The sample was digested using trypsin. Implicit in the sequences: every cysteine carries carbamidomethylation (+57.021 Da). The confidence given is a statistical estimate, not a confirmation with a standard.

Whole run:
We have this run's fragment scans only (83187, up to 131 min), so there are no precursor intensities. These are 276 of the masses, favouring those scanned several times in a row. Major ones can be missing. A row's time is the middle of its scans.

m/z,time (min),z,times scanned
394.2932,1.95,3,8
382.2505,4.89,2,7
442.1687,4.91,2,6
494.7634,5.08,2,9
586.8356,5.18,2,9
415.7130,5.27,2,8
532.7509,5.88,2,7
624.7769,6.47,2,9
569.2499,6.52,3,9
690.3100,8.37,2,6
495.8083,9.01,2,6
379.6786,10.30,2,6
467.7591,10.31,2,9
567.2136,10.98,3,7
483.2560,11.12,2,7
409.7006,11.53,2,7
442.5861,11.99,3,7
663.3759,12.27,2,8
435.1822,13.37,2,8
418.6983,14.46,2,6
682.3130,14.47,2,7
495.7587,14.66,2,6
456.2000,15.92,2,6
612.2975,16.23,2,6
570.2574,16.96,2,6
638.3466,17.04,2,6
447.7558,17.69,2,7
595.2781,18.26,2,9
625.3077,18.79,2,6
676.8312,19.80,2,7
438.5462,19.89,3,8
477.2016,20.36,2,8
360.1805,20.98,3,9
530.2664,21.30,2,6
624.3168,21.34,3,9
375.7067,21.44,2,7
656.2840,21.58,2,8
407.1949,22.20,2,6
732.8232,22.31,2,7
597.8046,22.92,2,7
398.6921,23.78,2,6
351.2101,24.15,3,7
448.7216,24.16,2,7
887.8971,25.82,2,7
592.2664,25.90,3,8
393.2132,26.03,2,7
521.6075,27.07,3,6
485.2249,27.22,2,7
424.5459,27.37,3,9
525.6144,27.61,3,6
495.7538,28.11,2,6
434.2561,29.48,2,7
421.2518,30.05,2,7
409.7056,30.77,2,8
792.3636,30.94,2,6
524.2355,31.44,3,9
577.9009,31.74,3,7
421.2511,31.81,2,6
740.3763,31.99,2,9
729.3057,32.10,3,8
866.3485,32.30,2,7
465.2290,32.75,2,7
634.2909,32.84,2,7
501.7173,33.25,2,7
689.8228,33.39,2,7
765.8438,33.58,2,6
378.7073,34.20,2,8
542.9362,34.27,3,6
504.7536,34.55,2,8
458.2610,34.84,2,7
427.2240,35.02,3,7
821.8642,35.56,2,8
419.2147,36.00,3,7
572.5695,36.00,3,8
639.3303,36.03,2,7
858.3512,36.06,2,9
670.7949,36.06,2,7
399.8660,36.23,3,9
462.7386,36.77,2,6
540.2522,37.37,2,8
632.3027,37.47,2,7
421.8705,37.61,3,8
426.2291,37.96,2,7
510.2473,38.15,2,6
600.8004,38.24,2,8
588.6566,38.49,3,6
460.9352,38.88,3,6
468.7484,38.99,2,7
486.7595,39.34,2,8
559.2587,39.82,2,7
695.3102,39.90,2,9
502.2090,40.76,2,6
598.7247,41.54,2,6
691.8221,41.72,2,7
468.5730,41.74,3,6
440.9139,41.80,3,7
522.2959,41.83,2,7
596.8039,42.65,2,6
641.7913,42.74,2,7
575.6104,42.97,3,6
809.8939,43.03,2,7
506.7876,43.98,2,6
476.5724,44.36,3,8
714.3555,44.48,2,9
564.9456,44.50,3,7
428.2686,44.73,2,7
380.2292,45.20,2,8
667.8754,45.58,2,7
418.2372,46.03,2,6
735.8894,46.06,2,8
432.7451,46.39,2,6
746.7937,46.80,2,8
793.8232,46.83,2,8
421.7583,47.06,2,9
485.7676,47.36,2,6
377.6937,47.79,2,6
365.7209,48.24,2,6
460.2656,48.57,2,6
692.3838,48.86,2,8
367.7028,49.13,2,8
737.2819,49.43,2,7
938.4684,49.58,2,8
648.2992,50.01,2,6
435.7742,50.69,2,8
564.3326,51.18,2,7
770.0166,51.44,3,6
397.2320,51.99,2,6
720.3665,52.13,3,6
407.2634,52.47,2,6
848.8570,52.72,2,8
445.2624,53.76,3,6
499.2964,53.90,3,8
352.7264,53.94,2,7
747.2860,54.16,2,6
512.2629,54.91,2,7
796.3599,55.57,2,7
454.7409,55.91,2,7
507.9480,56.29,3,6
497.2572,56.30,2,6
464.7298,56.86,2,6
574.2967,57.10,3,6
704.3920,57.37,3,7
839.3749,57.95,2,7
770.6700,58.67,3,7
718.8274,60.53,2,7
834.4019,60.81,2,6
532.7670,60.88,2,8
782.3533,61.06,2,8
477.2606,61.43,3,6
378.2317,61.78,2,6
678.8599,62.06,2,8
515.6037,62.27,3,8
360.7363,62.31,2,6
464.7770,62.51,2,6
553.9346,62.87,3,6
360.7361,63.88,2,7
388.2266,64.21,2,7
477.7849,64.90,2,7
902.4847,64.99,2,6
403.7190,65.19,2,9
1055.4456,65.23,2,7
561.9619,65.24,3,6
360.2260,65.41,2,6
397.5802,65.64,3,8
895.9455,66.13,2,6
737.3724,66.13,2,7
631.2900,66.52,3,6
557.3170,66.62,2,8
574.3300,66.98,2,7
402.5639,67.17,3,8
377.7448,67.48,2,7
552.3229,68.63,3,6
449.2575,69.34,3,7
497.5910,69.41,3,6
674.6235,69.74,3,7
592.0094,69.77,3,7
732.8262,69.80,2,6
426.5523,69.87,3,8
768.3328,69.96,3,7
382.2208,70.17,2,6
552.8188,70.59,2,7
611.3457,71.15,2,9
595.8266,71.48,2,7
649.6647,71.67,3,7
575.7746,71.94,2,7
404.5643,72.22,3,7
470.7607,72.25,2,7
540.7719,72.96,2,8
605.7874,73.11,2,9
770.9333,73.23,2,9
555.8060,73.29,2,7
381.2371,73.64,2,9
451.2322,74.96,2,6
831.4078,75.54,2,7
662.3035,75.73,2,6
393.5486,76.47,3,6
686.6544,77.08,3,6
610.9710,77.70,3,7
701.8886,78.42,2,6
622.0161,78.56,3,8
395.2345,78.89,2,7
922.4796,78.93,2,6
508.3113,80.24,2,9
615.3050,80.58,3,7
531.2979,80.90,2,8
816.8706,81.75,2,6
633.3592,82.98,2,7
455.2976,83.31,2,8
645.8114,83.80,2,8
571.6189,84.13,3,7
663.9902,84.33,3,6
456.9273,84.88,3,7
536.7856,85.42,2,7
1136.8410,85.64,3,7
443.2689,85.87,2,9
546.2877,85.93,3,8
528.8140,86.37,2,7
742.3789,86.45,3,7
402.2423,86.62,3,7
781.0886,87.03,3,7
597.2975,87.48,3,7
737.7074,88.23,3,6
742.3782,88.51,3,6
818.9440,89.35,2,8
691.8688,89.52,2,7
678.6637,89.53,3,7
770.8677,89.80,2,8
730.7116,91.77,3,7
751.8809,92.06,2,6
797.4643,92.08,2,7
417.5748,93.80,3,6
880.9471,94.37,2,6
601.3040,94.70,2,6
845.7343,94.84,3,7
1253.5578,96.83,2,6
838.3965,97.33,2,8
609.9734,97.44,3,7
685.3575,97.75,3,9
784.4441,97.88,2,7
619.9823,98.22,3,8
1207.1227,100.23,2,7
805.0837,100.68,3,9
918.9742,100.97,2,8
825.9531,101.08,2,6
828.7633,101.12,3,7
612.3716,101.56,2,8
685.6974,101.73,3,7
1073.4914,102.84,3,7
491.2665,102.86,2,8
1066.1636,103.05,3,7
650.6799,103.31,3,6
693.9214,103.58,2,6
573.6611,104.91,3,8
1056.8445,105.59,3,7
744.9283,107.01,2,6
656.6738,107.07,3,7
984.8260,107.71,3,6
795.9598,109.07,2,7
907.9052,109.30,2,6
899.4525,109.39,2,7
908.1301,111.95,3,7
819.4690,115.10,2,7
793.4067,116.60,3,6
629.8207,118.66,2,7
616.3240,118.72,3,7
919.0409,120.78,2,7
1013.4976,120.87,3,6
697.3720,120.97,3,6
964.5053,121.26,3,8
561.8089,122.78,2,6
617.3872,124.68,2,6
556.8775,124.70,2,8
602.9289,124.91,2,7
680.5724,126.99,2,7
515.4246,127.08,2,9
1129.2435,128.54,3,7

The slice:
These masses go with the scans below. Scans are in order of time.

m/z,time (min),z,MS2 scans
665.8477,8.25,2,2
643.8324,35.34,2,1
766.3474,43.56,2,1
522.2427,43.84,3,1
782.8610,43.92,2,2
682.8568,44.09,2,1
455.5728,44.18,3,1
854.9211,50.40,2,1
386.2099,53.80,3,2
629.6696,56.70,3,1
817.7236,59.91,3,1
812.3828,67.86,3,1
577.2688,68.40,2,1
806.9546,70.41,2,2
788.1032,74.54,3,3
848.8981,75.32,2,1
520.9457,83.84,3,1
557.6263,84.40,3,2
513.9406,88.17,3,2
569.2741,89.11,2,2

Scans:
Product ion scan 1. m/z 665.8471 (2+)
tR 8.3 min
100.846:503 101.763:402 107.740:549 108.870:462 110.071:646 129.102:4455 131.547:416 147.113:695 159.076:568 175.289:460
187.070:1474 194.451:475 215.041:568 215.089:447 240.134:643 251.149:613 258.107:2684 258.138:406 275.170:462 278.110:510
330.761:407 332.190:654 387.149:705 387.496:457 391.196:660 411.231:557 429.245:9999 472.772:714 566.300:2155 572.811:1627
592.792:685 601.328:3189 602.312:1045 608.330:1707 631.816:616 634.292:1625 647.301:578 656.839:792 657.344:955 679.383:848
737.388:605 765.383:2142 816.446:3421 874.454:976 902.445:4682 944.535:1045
Fragment assignments: imm H = 110.071, y1-H2O+ = 129.102, y1+ = 147.113, a2+ = 159.076, b2+ = 187.070, internal HL = 251.149, b3+ = 258.107, y3+ = 275.170, y4+ = 332.190, b4+ = 387.149, y5+ = 429.245, y9++ = 472.772, y6+ = 566.300, y11++ = 572.811, b12++ = 592.792, y12++ = 608.330, b6-H2O+ = 634.292, precursor-H2O++ = 656.839, precursor-H2O++ M+1 = 657.344, y7+ = 679.383, a7+ = 737.388, b7+ = 765.383, y8+ = 816.446, a8+ = 874.454, b8+ = 902.445, y9+ = 944.535
Proposed peptide: DAAEKHLHPGGAK
Est. probability: 99%

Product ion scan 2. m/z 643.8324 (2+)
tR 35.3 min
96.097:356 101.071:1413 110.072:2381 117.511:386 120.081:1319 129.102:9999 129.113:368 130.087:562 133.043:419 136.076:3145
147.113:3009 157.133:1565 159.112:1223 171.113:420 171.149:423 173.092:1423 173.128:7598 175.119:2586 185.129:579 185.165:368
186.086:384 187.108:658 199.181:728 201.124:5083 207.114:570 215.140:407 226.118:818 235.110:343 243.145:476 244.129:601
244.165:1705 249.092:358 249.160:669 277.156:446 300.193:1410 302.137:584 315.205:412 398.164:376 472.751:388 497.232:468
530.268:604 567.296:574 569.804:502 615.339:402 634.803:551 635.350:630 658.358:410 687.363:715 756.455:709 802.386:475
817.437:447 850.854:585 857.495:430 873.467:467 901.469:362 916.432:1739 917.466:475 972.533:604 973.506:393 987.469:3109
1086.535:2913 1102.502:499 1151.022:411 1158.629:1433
Fragment assignments: y1-H2O+ = 129.102, y1-NH3+ = 130.087, y1+ = 147.113, a2+ = 173.128, b2+ = 201.124, y2+ = 244.165, b3+ = 300.193, y3+ = 315.205, y7+ = 687.363, y8+ = 802.386, y9+ = 916.432, y10+ = 987.469, y11+ = 1086.535
Proposed peptide: TVVANDDVASAPK
Est. probability: 95%

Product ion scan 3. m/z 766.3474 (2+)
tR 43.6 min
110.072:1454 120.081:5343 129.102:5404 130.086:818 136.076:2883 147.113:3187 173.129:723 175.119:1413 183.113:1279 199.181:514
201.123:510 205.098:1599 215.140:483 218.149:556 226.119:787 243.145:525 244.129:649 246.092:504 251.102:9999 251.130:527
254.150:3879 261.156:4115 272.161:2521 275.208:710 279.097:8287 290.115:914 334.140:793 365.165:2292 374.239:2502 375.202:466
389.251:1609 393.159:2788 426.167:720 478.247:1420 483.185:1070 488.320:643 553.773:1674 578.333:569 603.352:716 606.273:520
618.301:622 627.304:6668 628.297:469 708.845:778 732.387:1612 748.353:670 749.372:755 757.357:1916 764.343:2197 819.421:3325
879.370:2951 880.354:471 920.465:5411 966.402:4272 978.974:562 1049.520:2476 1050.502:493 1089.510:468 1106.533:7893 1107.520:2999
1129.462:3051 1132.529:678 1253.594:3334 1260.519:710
Fragment assignments: imm F = 120.081, y1-H2O+ = 129.102, y1-NH3+ = 130.086, imm Y = 136.076, y1+ = 147.113, internal FG = 205.098, internal NK = 243.145, a2+ = 251.102, y2+ = 275.208, b2+ = 279.097, internal FGE = 334.140, y3+ = 389.251, b3+ = 426.167, b4+ = 483.185, y4+ = 488.320, y10++ = 553.773, y5+ = 603.352, y11-H2O++ = 618.301, y11++ = 627.304, y12++ = 708.845, y6+ = 732.387, precursor-H2O++ = 757.357, y7+ = 819.421, y8+ = 920.465, y9+ = 1049.520, y10-NH3+ = 1089.510, y10+ = 1106.533, y11+ = 1253.594
Proposed peptide: DYFGETSEDVNKK
Est. probability: 99%

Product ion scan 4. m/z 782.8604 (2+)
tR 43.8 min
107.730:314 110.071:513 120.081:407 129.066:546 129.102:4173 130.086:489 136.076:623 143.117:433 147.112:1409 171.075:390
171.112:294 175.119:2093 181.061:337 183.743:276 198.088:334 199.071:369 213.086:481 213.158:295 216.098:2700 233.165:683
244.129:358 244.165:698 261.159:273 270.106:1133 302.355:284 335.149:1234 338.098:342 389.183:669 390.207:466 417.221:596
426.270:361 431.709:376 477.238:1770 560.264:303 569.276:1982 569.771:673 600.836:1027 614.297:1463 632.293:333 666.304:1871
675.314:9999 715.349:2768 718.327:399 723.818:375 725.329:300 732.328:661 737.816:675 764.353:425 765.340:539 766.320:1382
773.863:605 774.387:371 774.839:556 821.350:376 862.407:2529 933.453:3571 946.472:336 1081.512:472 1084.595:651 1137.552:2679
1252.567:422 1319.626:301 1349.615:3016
Fragment assignments: imm H = 110.071, imm F = 120.081, y1+ = 175.119, b2-H2O+ = 198.088, b2-NH3+ = 199.071, internal PD = 213.086, b2+ = 216.098, internal PDG = 270.106, y3+ = 390.207, y7++ = 431.709, y4+ = 477.238, y10-H2O++ = 560.264, y10++ = 569.276, y5+ = 614.297, y12-H2O++ = 666.304, y12++ = 675.314, y6+ = 715.349, y13-NH3++ = 723.818, y13++ = 732.328, precursor-H2O++ = 773.863, y7+ = 862.407, y8+ = 933.453, y10+ = 1137.552, y11+ = 1252.567, y12+ = 1349.615
Proposed peptide: TNPDGFAFTHSTNR
Est. probability: 99%

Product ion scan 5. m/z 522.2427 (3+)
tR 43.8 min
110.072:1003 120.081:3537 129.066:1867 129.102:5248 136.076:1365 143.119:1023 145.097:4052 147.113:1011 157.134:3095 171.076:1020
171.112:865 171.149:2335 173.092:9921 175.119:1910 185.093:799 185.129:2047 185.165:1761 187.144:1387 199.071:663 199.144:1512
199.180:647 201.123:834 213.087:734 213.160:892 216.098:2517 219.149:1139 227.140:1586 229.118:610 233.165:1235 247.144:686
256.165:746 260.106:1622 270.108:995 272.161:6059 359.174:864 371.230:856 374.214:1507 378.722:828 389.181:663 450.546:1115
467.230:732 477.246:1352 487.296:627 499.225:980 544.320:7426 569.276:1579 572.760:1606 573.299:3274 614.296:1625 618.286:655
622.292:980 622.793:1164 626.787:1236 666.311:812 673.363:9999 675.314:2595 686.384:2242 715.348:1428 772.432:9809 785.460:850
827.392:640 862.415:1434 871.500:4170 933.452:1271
The same neutral mass as scan 4, at another charge and at about the same time. The peaks in common include that scan's y1+, y4+, y5+, y6+, y7+, y8+, y10++ and y12++.
Fragment assignments: imm H = 110.072, imm F = 120.081, y1+ = 175.119, b2-NH3+ = 199.071, b2+ = 216.098, y12+++ = 450.546, y8++ = 467.230, y4+ = 477.246, y10++ = 569.276, y5+ = 614.296, y11++ = 626.787, y12-H2O++ = 666.311, y12++ = 675.314, y6+ = 715.348, y7+ = 862.415, y8+ = 933.452
Proposed peptide: TNPDGFAFTHSTNR
Est. probability: 99%

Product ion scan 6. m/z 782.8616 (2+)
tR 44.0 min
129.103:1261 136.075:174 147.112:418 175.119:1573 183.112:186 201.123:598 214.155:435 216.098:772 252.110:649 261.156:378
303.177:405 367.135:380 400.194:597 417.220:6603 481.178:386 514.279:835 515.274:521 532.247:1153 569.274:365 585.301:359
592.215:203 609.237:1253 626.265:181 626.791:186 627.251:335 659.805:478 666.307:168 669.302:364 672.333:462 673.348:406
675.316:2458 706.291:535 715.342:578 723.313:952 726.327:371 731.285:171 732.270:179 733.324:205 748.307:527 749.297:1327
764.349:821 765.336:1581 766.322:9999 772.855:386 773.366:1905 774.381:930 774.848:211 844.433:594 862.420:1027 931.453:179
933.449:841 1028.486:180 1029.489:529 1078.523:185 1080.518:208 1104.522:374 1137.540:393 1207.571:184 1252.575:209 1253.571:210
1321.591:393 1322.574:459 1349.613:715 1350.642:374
The same neutral mass as scan 5, in a different charge state and at about the same time. Shared peaks include that scan's b2+, y1+, y6+, y7+, y8+, y10++, y11++ and y12++.
Fragment assignments: y1+ = 175.119, b2+ = 216.098, y9-NH3++ = 532.247, y10++ = 569.274, y11++ = 626.791, y12-H2O++ = 666.307, y12++ = 675.316, y6+ = 715.342, y7+ = 862.420, y8+ = 933.449, y9+ = 1080.518, y10+ = 1137.540, y11+ = 1252.575, y11+ M+1 = 1253.571, y12+ = 1349.613
Proposed peptide: TNPDGFAFTHSTNR
Est. probability: 99%

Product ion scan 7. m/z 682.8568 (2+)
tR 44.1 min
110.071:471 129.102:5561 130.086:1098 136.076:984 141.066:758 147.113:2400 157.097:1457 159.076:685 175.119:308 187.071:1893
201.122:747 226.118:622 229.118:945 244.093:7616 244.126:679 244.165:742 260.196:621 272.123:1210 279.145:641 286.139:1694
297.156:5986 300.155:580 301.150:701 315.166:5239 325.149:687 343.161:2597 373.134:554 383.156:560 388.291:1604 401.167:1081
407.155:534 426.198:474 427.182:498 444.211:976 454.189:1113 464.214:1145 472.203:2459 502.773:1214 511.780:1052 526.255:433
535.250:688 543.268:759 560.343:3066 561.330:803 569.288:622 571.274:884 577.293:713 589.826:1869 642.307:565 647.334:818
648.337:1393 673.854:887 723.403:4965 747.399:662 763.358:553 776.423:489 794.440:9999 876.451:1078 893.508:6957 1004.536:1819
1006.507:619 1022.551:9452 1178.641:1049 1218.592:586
Fragment assignments: y1-H2O+ = 129.102, y1-NH3+ = 130.086, imm Y = 136.076, y1+ = 147.113, a2+ = 159.076, b2+ = 187.071, b3+ = 244.093, internal GLD = 286.139, internal DQV = 343.161, y3+ = 388.291, internal YDQ = 407.155, a5+ = 444.211, b5-H2O+ = 454.189, b5+ = 472.203, b6+ = 571.274, y10++ = 589.826, precursor-H2O++ = 673.854, y6-H2O+ = 776.423, y6+ = 794.440, y7+ = 893.508, y10+ = 1178.641, b11+ = 1218.592
Proposed peptide: DAGLDVYDQVK[Methyl]K
Est. probability: 70%
Could also be: DAGLDVYD[Methyl]QVKK - 15%

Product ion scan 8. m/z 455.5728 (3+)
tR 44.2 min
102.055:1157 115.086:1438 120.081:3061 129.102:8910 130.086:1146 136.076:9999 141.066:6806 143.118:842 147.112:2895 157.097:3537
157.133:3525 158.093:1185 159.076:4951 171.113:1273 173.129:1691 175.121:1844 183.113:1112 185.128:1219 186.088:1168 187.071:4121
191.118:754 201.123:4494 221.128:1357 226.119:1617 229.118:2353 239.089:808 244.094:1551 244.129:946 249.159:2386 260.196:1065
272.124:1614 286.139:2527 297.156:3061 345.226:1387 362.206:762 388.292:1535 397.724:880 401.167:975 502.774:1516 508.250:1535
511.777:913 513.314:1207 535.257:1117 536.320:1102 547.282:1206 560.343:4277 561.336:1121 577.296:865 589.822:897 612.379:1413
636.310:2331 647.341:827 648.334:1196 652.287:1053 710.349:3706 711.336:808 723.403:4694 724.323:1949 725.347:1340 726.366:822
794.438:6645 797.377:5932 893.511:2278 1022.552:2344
Fragment assignments: y1-H2O+ = 129.102, y1-NH3+ = 130.086, imm Y = 136.076, y1+ = 147.112, a2+ = 159.076, b2+ = 187.071, b3+ = 244.094, internal GLD = 286.139, y3+ = 388.292, y6++ = 397.724, y10++ = 589.822, y6+ = 794.438, y7+ = 893.511
Proposed peptide: DAGLDVYDQVK[Methyl]K
Est. probability: 65%
Could also be: DAGLDVYD[Methyl]QVKK - 20%

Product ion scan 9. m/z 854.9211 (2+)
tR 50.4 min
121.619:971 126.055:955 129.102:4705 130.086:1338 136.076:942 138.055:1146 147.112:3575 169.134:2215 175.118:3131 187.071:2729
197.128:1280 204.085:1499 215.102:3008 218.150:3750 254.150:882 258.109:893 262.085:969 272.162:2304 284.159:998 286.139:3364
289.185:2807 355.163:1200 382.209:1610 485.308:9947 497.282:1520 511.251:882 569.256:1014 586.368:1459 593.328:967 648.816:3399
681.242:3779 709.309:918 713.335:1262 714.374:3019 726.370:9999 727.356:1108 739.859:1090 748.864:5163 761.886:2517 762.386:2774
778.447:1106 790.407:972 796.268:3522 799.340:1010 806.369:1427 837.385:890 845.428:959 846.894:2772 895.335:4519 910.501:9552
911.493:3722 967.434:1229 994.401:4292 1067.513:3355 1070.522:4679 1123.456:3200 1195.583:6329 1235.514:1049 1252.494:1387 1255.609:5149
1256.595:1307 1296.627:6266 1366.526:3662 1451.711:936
Fragment assignments: y1-H2O+ = 129.102, y1-NH3+ = 130.086, y1+ = 147.112, b2+ = 187.071, y2+ = 218.150, internal PVG = 254.150, b3+ = 258.109, y3-NH3+ = 272.162, y3+ = 289.185, b4+ = 355.163, internal PVGQ = 382.209, y5+ = 485.308, b6+ = 511.251, y8+ = 714.374, y15++ = 726.370, y16++ = 761.886, y16++ M+1 = 762.386, b8+ = 799.340, y10+ = 910.501, y11+ = 1070.522, y13+ = 1255.609
Proposed peptide: GEAPVGQCPVGGDPVAAK
Est. probability: 99%

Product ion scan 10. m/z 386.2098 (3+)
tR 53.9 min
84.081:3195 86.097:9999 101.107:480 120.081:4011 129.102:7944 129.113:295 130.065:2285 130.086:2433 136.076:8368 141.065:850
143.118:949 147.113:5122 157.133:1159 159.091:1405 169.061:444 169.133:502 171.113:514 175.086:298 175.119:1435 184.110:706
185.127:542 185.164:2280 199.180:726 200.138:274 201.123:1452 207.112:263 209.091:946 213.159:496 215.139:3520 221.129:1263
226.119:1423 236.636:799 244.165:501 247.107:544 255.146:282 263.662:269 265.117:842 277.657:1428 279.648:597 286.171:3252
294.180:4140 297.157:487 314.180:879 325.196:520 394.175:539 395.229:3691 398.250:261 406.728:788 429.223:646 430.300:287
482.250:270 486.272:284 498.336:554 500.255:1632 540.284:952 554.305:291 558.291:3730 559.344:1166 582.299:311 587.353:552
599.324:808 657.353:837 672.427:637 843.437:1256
Fragment assignments: imm K-NH3 = 84.081, imm K = 101.107, imm F = 120.081, y1-H2O+ = 129.102, y1-NH3+ = 130.086, imm Y = 136.076, y1+ = 147.113, imm W = 159.091, b2-NH3+ = 169.061, internal YT-H2O = 247.107, internal YT = 265.117, y4++ = 279.648, y2+ = 294.180, b3-NH3+ = 297.157, b3+ = 314.180, y3+ = 395.229, internal NKW = 429.223, b4-H2O+ = 482.250, y7++ = 486.272, b4+ = 500.255, y4-H2O+ = 540.284, y4+ = 558.291, b5-NH3+ = 582.299, b5+ = 599.324, y5+ = 657.353, y6+ = 843.437
Proposed peptide: ANKWVYTFK
Est. probability: 99%

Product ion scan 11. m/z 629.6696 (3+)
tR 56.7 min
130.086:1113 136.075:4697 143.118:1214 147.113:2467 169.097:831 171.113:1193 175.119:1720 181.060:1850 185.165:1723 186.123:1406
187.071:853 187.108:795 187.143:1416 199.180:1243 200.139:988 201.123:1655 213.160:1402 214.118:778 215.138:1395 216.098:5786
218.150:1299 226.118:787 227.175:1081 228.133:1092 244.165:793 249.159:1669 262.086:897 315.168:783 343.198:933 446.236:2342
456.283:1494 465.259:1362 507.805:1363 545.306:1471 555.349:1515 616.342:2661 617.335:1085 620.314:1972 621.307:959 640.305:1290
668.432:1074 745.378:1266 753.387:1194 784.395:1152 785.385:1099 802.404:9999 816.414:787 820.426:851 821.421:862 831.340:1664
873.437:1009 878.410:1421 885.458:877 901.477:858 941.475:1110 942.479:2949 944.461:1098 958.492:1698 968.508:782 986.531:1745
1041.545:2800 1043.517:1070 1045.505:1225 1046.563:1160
Fragment assignments: y1-NH3+ = 130.086, internal AV-CO = 143.118, y1+ = 147.113, internal AV = 171.113, internal IV-CO = 185.165, internal VN-CO = 186.123, internal GE = 187.071, a2+ = 187.108, y2-H2O+ = 200.139, y2-NH3+ = 201.123, internal IV = 213.160, internal VN = 214.118, y2+ = 218.150, internal IN = 228.133, internal NM[Oxidation] = 262.086, y3-NH3+ = 315.168, b3+ = 343.198, y4+ = 446.236, b4+ = 456.283, b8++ = 465.259, y5+ = 545.306, b5+ = 555.349, y6+ = 616.342, b6+ = 668.432, y7+ = 745.378, y8-H2O+ = 784.395, y8-NH3+ = 785.385, y8+ = 802.404, y17-H2O++ = 885.458, y9+ = 901.477, y10-NH3+ = 941.475, y10+ = 958.492, b9+ = 986.531
Proposed peptide: VDKIVINM[Oxidation]GVGEAVNNAK
Est. probability: 99%

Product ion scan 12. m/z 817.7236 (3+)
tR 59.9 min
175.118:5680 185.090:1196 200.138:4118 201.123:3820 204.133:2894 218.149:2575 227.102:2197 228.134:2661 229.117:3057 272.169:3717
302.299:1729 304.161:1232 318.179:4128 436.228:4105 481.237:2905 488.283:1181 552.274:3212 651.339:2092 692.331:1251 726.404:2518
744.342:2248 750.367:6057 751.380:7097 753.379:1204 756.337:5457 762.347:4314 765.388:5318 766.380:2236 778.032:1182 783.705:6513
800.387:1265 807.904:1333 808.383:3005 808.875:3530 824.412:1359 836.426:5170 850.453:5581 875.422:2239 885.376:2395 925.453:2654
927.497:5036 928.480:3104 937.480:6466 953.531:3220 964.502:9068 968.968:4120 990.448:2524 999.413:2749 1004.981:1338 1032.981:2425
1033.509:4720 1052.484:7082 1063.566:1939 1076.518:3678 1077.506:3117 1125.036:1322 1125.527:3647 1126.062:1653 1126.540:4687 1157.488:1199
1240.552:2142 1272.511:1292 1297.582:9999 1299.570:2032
Fragment assignments: a2+ = 200.138, y2+ = 204.133, b2+ = 228.134, y3+ = 318.179, b4+ = 436.228, y4+ = 481.237, y5+ = 552.274, y7-CH4SO+ = 692.331, b7+ = 751.380, y7+ = 756.337, b8+ = 850.453, y8+ = 885.376, b9+ = 964.502, y9+ = 999.413, b10+ = 1063.566, y11+ = 1157.488, y12+ = 1272.511
Proposed peptide: NIAHPAFVNVNDGTNEGM[Oxidation]AYNGK picked at isotope +2
Est. probability: 85%

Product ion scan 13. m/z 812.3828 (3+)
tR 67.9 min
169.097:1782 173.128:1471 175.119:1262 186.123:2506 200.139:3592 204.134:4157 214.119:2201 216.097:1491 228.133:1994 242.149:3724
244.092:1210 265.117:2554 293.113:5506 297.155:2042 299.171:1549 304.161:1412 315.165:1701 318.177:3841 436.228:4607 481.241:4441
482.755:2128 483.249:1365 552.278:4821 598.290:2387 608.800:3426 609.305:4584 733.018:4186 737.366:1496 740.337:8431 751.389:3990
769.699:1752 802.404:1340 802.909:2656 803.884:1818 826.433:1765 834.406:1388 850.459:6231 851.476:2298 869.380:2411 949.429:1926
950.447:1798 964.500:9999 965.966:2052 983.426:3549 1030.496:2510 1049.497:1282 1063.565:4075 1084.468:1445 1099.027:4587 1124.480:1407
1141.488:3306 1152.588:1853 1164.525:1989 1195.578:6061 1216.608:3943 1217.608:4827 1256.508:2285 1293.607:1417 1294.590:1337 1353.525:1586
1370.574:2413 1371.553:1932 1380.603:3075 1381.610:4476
Fragment assignments: internal PA = 169.097, y2-H2O+ = 186.123, a2+ = 200.139, y2+ = 204.134, internal VN = 214.119, internal TN = 216.097, b2+ = 228.133, internal NE = 244.092, b3+ = 299.171, y3+ = 318.177, b4+ = 436.228, y4+ = 481.241, b9++ = 482.755, y5+ = 552.278, y7+ = 740.337, b7+ = 751.389, b8+ = 850.459, y8+ = 869.380, b9+ = 964.500, y9+ = 983.426, b10+ = 1063.565, y10+ = 1084.468, y11-NH3+ = 1124.480, y11+ = 1141.488, y12+ = 1256.508, y13-NH3+ = 1353.525, y13+ = 1370.574
Proposed peptide: NIAHPAFVNVNDGTNEGMAYNGK picked at isotope +2
Est. probability: 98%

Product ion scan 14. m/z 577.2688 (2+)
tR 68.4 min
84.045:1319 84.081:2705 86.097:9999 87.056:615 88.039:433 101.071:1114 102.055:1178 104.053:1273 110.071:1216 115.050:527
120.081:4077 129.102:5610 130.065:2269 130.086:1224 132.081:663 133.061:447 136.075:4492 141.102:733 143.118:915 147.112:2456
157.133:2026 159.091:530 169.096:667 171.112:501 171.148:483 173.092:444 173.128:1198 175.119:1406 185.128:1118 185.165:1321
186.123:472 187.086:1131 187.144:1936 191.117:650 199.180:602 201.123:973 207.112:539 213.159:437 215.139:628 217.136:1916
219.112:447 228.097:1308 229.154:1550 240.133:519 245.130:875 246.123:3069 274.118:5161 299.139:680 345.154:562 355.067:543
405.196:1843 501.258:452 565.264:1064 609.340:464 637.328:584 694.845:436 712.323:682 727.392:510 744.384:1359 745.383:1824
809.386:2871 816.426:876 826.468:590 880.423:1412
Fragment assignments: imm E-H2O = 84.045, imm K-NH3 = 84.081, imm E = 102.055, imm M = 104.053, imm F = 120.081, y1-H2O+ = 129.102, y1-NH3+ = 130.086, y1+ = 147.112, imm W = 159.091, a2+ = 246.123, b2+ = 274.118, b3+ = 345.154, y7++ = 405.196, y5+ = 565.264, y7-CH4SO+ = 745.383, y7+ = 809.386, y8-CH4SO+ = 816.426, y8+ = 880.423
Proposed peptide: SWAPFAAM[Oxidation]EK
Est. probability: 99%

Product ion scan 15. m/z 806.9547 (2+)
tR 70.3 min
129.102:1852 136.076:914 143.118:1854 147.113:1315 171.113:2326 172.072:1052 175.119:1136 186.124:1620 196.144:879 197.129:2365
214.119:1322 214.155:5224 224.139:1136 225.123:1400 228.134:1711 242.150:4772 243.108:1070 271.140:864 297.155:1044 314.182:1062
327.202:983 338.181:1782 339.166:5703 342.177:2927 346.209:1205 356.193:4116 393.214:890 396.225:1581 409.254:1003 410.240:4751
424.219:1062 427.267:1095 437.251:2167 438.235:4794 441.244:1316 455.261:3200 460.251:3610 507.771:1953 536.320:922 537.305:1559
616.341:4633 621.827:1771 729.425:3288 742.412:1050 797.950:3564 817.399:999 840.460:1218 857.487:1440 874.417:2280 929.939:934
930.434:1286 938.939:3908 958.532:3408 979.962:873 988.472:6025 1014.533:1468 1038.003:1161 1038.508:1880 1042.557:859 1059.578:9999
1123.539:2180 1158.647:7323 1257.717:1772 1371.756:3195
Fragment assignments: y1-H2O+ = 129.102, y1+ = 147.113, internal NV-CO = 186.124, internal NV = 214.119, a2+ = 214.155, b2-H2O+ = 224.139, b2-NH3+ = 225.123, b2+ = 242.150, internal GVN = 271.140, internal LNV = 327.202, b3-H2O+ = 338.181, b3-NH3+ = 339.166, y3+ = 346.209, b3+ = 356.193, a4+ = 427.267, b4-H2O+ = 437.251, b4-NH3+ = 438.235, b4+ = 455.261, y4+ = 460.251, b5-H2O+ = 536.320, b5-NH3+ = 537.305, y6+ = 616.341, y7+ = 729.425, precursor-H2O++ = 797.950, y8-NH3+ = 840.460, y8+ = 857.487, y9+ = 958.532, y10-NH3+ = 1042.557, y10+ = 1059.578, y11+ = 1158.647, y12+ = 1257.717, y13+ = 1371.756
Proposed peptide: QLNVVTTQLGVNAQK
Est. probability: 99%
Likely interfering peptide: VAGNVVENFEDIDKAPEERER (3+), giving b2+ = 171.113, y1+ = 175.119, b3+ = 228.134, b4+ = 342.177, b5+ = 441.244, y8+ = 1014.533

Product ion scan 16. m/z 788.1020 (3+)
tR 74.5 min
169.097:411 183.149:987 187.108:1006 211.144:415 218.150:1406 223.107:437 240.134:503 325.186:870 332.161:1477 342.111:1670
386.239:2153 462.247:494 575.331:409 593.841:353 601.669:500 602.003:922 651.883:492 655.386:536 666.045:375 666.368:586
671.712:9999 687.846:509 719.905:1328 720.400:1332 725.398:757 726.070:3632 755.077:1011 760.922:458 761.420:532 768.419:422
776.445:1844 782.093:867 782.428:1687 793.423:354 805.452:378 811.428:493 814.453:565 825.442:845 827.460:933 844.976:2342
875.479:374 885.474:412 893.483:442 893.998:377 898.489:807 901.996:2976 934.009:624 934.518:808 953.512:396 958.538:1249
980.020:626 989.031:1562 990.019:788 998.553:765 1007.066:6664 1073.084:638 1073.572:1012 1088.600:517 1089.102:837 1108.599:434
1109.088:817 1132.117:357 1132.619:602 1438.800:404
Fragment assignments: b2-H2O+ = 169.097, internal PI-CO = 183.149, b2+ = 187.108, internal PI = 211.144, y2+ = 218.150, internal APA = 240.134, internal PIN = 325.186, b3-H2O+ = 332.161, y4+ = 386.239, internal PINH = 462.247, internal PINHI = 575.331, y13++ = 655.386, y19+++ = 671.712, y14++ = 719.905, y14++ M+1 = 720.400, y20+++ = 726.070, y21+++ = 755.077, b13++ = 768.419, y15++ = 776.445, precursor-H2O+++ = 782.093, precursor-NH3+++ = 782.428, y9+ = 827.460, y16++ = 844.976, y17-NH3++ = 893.483, y17++ = 901.996, b17++ = 953.512, y18++ = 958.538, b18-H2O++ = 980.020, b18++ = 989.031, y19-NH3++ = 998.553, y19++ = 1007.066, b20++ = 1073.084, y20++ = 1088.600, y20++ M+1 = 1089.102, b21++ = 1108.599, y21++ = 1132.117, y21++ M+1 = 1132.619, y14+ = 1438.800
Proposed peptide: VSYPINHIENIVRPVSSAPAAK
Est. probability: 99%

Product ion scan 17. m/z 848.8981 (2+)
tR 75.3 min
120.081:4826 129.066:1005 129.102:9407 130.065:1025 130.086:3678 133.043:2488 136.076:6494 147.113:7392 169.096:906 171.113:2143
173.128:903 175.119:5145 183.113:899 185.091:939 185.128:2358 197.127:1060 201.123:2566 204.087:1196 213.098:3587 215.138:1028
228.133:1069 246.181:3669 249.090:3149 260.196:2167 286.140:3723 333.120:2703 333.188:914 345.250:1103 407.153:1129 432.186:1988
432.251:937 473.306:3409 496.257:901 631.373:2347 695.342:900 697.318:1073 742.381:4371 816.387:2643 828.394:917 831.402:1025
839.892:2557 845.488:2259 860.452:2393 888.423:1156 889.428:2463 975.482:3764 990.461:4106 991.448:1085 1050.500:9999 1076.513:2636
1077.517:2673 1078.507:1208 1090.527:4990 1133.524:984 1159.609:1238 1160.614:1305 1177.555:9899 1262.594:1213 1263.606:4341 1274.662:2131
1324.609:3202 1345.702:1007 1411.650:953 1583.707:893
Fragment assignments: imm F = 120.081, y1-H2O+ = 129.102, y1-NH3+ = 130.086, imm C(cam) = 133.043, y1+ = 147.113, b2+ = 171.113, y2+ = 246.181, b3+ = 286.140, y3+ = 345.250, internal GDSF = 407.153, y4+ = 473.306, y12-H2O++ = 697.318, precursor-H2O++ = 839.892, y7+ = 860.452, y8+ = 975.482, y9+ = 1090.527, y10+ = 1177.555, y11+ = 1324.609, y12+ = 1411.650, y14+ = 1583.707
Proposed peptide: IGDSFSN[Deamidated]DCNIQVVK
Est. probability: 99%

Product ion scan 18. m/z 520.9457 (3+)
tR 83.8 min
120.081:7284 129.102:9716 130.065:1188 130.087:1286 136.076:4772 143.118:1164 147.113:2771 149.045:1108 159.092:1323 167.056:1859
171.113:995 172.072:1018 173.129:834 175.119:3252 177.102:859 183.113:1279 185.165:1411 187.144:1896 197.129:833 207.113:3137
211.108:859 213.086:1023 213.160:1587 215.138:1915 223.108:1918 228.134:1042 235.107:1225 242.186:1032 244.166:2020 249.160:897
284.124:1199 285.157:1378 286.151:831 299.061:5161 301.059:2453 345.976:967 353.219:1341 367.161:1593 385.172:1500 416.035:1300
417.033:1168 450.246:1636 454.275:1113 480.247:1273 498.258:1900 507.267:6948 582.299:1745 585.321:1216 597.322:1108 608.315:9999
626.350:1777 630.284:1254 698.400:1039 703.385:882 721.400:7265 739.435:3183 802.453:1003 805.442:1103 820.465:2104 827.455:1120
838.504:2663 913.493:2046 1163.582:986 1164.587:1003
Fragment assignments: y1-H2O+ = 129.102, y1-NH3+ = 130.087, imm Y = 136.076, y1+ = 147.113, b2-NH3+ = 211.108, b2+ = 228.134, y2-H2O+ = 242.186, b3+ = 285.157, y4+ = 454.275, y10++ = 582.299, y5+ = 585.321, y6+ = 698.400, y8+ = 913.493, y10+ = 1163.582, y10+ M+1 = 1164.587
Proposed peptide: LNGLSYSQLMHGLK
Est. probability: 99%

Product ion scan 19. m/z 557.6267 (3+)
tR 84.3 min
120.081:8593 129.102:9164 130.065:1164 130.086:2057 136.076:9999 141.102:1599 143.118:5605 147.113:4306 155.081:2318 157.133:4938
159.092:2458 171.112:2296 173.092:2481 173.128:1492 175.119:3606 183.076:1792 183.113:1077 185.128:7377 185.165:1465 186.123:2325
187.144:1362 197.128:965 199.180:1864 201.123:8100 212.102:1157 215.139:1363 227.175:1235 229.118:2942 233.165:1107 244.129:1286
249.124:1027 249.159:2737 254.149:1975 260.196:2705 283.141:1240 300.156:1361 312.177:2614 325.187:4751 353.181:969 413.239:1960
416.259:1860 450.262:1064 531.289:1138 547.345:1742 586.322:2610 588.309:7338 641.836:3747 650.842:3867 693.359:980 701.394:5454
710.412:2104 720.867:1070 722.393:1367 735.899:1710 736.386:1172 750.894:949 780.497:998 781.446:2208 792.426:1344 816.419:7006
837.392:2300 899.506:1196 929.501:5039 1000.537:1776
Fragment assignments: imm F = 120.081, y1-H2O+ = 129.102, y1-NH3+ = 130.086, imm Y = 136.076, y1+ = 147.113, a2+ = 173.092, b2-H2O+ = 183.076, y4-NH3++ = 215.139, y2+ = 260.196, internal GIE = 300.156, b4-H2O+ = 353.181, y5+ = 547.345, y10++ = 586.322, y11-H2O++ = 641.836, y11++ = 650.842, y6+ = 710.412, y13++ = 735.899, y7+ = 781.446
Proposed peptide: EAGIEFDKAYTSVLK
Est. probability: 99%

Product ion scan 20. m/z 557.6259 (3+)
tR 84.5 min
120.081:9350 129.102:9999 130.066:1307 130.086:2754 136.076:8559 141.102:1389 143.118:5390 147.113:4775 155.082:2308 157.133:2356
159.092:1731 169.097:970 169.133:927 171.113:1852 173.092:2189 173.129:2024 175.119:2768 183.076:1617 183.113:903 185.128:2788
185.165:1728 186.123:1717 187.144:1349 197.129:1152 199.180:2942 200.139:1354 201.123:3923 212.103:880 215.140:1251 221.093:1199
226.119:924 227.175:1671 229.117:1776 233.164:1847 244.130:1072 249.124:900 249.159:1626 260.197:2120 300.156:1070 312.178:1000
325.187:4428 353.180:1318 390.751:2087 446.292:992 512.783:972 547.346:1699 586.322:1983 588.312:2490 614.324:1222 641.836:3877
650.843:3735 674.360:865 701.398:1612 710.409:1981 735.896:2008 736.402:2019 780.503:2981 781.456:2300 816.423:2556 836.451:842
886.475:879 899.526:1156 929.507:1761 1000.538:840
Same precursor as scan 19 and at about the same time. Shared peaks include that scan's y1+, y2+, y5+, y6+, y10++, y11++ and y13++.
Fragment assignments: imm F = 120.081, y1-H2O+ = 129.102, y1-NH3+ = 130.086, imm Y = 136.076, y1+ = 147.113, a2+ = 173.092, b2-H2O+ = 183.076, y4-NH3++ = 215.140, y2+ = 260.197, internal GIE = 300.156, b4-H2O+ = 353.180, y9++ = 512.783, y5+ = 547.346, y10++ = 586.322, y11-H2O++ = 641.836, y11++ = 650.843, y6+ = 710.409, y13++ = 735.896, y13++ M+1 = 736.402
Proposed peptide: EAGIEFDKAYTSVLK
Est. probability: 99%

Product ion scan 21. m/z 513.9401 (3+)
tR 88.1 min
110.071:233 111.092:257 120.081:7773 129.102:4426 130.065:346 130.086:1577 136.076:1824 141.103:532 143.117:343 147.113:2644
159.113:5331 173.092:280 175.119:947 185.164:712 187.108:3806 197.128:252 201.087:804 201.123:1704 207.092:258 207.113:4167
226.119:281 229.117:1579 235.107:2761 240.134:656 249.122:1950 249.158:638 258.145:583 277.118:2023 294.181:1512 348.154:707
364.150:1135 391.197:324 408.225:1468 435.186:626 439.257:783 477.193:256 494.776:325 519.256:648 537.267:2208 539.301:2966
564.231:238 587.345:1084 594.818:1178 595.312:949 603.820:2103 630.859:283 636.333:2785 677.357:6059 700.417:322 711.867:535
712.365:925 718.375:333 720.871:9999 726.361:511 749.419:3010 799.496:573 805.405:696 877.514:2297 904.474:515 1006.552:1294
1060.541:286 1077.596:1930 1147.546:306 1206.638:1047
Fragment assignments: imm F = 120.081, y1-H2O+ = 129.102, y1-NH3+ = 130.086, y1+ = 147.113, a2+ = 159.113, internal EA-CO = 173.092, b2+ = 187.108, internal EA = 201.087, internal VE-CO = 201.123, internal SF-CO = 207.113, internal VE = 229.117, internal SF = 235.107, internal EK-H2O = 240.134, internal FE-CO = 249.122, internal EK = 258.145, internal FE = 277.118, y2+ = 294.181, internal FEA = 348.154, internal SFE = 364.150, y3-NH3+ = 391.197, y3+ = 408.225, internal SFEA = 435.186, y7++ = 439.257, y8-H2O++ = 494.776, y4-H2O+ = 519.256, y4+ = 537.267, y9++ = 539.301, y10-H2O++ = 594.818, y10-NH3++ = 595.312, y10++ = 603.820, y5+ = 636.333, y11++ = 677.357, y12-H2O++ = 711.867, y12-NH3++ = 712.365, y12++ = 720.871, y6+ = 749.419, y7+ = 877.514, b8+ = 904.474, y8+ = 1006.552, y9+ = 1077.596, y10+ = 1206.638
Proposed peptide: VSFEAEKLVENFK
Est. probability: 99%

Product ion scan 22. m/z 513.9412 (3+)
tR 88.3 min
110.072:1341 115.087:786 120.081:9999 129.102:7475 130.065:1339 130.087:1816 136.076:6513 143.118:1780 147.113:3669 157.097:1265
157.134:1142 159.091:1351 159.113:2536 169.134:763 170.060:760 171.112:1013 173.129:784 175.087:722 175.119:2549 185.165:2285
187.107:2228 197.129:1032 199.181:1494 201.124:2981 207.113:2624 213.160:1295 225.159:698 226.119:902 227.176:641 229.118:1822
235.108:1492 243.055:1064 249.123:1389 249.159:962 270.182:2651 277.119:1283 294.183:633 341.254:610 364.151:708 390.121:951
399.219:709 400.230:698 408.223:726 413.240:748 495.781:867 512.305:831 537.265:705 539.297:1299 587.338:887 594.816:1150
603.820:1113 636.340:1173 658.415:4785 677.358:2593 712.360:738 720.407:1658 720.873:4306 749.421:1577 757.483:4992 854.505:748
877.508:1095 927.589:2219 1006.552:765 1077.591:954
Same precursor as scan 21 and at about the same time. Recurring here: that scan's y6+, y7+, y8+, y9+, y9++, y10++, y11++ and y12++.
Fragment assignments: imm F = 120.081, y1-H2O+ = 129.102, y1-NH3+ = 130.087, y1+ = 147.113, a2+ = 159.113, b2+ = 187.107, y2+ = 294.183, internal KLV = 341.254, internal SFE = 364.151, y3+ = 408.223, y4+ = 537.265, y9++ = 539.297, y10-H2O++ = 594.816, y10++ = 603.820, y5+ = 636.340, y11++ = 677.358, y12-NH3++ = 712.360, y12++ = 720.873, y6+ = 749.421, y7+ = 877.508, y8+ = 1006.552, y9+ = 1077.591
Proposed peptide: VSFEAEKLVENFK
Est. probability: 99%

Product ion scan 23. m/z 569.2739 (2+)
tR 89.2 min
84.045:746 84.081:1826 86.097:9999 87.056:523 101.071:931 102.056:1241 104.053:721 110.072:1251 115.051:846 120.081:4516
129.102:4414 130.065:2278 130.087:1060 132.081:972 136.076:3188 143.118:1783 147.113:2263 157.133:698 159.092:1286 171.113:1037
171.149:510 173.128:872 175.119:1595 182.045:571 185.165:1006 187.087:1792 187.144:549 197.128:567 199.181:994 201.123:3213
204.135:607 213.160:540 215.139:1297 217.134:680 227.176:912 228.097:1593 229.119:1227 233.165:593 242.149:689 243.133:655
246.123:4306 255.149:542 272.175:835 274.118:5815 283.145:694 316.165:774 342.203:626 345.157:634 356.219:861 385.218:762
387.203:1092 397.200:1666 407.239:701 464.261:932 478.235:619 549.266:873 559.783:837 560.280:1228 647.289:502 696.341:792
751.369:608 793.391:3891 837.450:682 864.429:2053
Relative to scan 14, the neutral mass is about 15.99 Da lighter. The peaks in common include that scan's b2+, b3+ and y1+. Shifted by that mass, divided by the ion's charge: that scan's y5+ to 549.266, y7+ to 793.391, y7++ to 397.200, y8+ to 864.429.
Fragment assignments: imm E-H2O = 84.045, imm K-NH3 = 84.081, imm E = 102.056, imm M = 104.053, imm F = 120.081, y1-H2O+ = 129.102, y1-NH3+ = 130.087, y1+ = 147.113, imm W = 159.092, a2+ = 246.123, b2+ = 274.118, internal APF = 316.165, b3+ = 345.157, internal APFA = 387.203, y7++ = 397.200, y4+ = 478.235, y5+ = 549.266, internal PFAAME = 647.289, y6+ = 696.341, y7+ = 793.391, y8+ = 864.429
Proposed peptide: SWAPFAAMEK
Est. probability: 99%

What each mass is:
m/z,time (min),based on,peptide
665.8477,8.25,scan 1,DAAEKHLHPGGAK
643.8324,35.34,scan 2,TVVANDDVASAPK
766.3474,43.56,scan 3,DYFGETSEDVNKK
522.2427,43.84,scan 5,TNPDGFAFTHSTNR
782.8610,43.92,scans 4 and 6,TNPDGFAFTHSTNR
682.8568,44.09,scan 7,DAGLDVYDQVK[Methyl]K (site uncertain)
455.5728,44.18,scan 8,DAGLDVYDQVK[Methyl]K (site uncertain)
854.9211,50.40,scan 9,GEAPVGQCPVGGDPVAAK
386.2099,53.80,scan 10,ANKWVYTFK
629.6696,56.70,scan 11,VDKIVINM[Oxidation]GVGEAVNNAK
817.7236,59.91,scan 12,NIAHPAFVNVNDGTNEGM[Oxidation]AYNGK picked at isotope +2
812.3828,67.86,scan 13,NIAHPAFVNVNDGTNEGMAYNGK picked at isotope +2
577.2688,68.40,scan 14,SWAPFAAM[Oxidation]EK
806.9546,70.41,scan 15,QLNVVTTQLGVNAQK
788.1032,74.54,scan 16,VSYPINHIENIVRPVSSAPAAK
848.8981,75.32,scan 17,IGDSFSN[Deamidated]DCNIQVVK
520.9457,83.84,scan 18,LNGLSYSQLMHGLK
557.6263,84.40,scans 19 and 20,EAGIEFDKAYTSVLK
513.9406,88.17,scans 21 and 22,VSFEAEKLVENFK
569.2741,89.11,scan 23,SWAPFAAMEK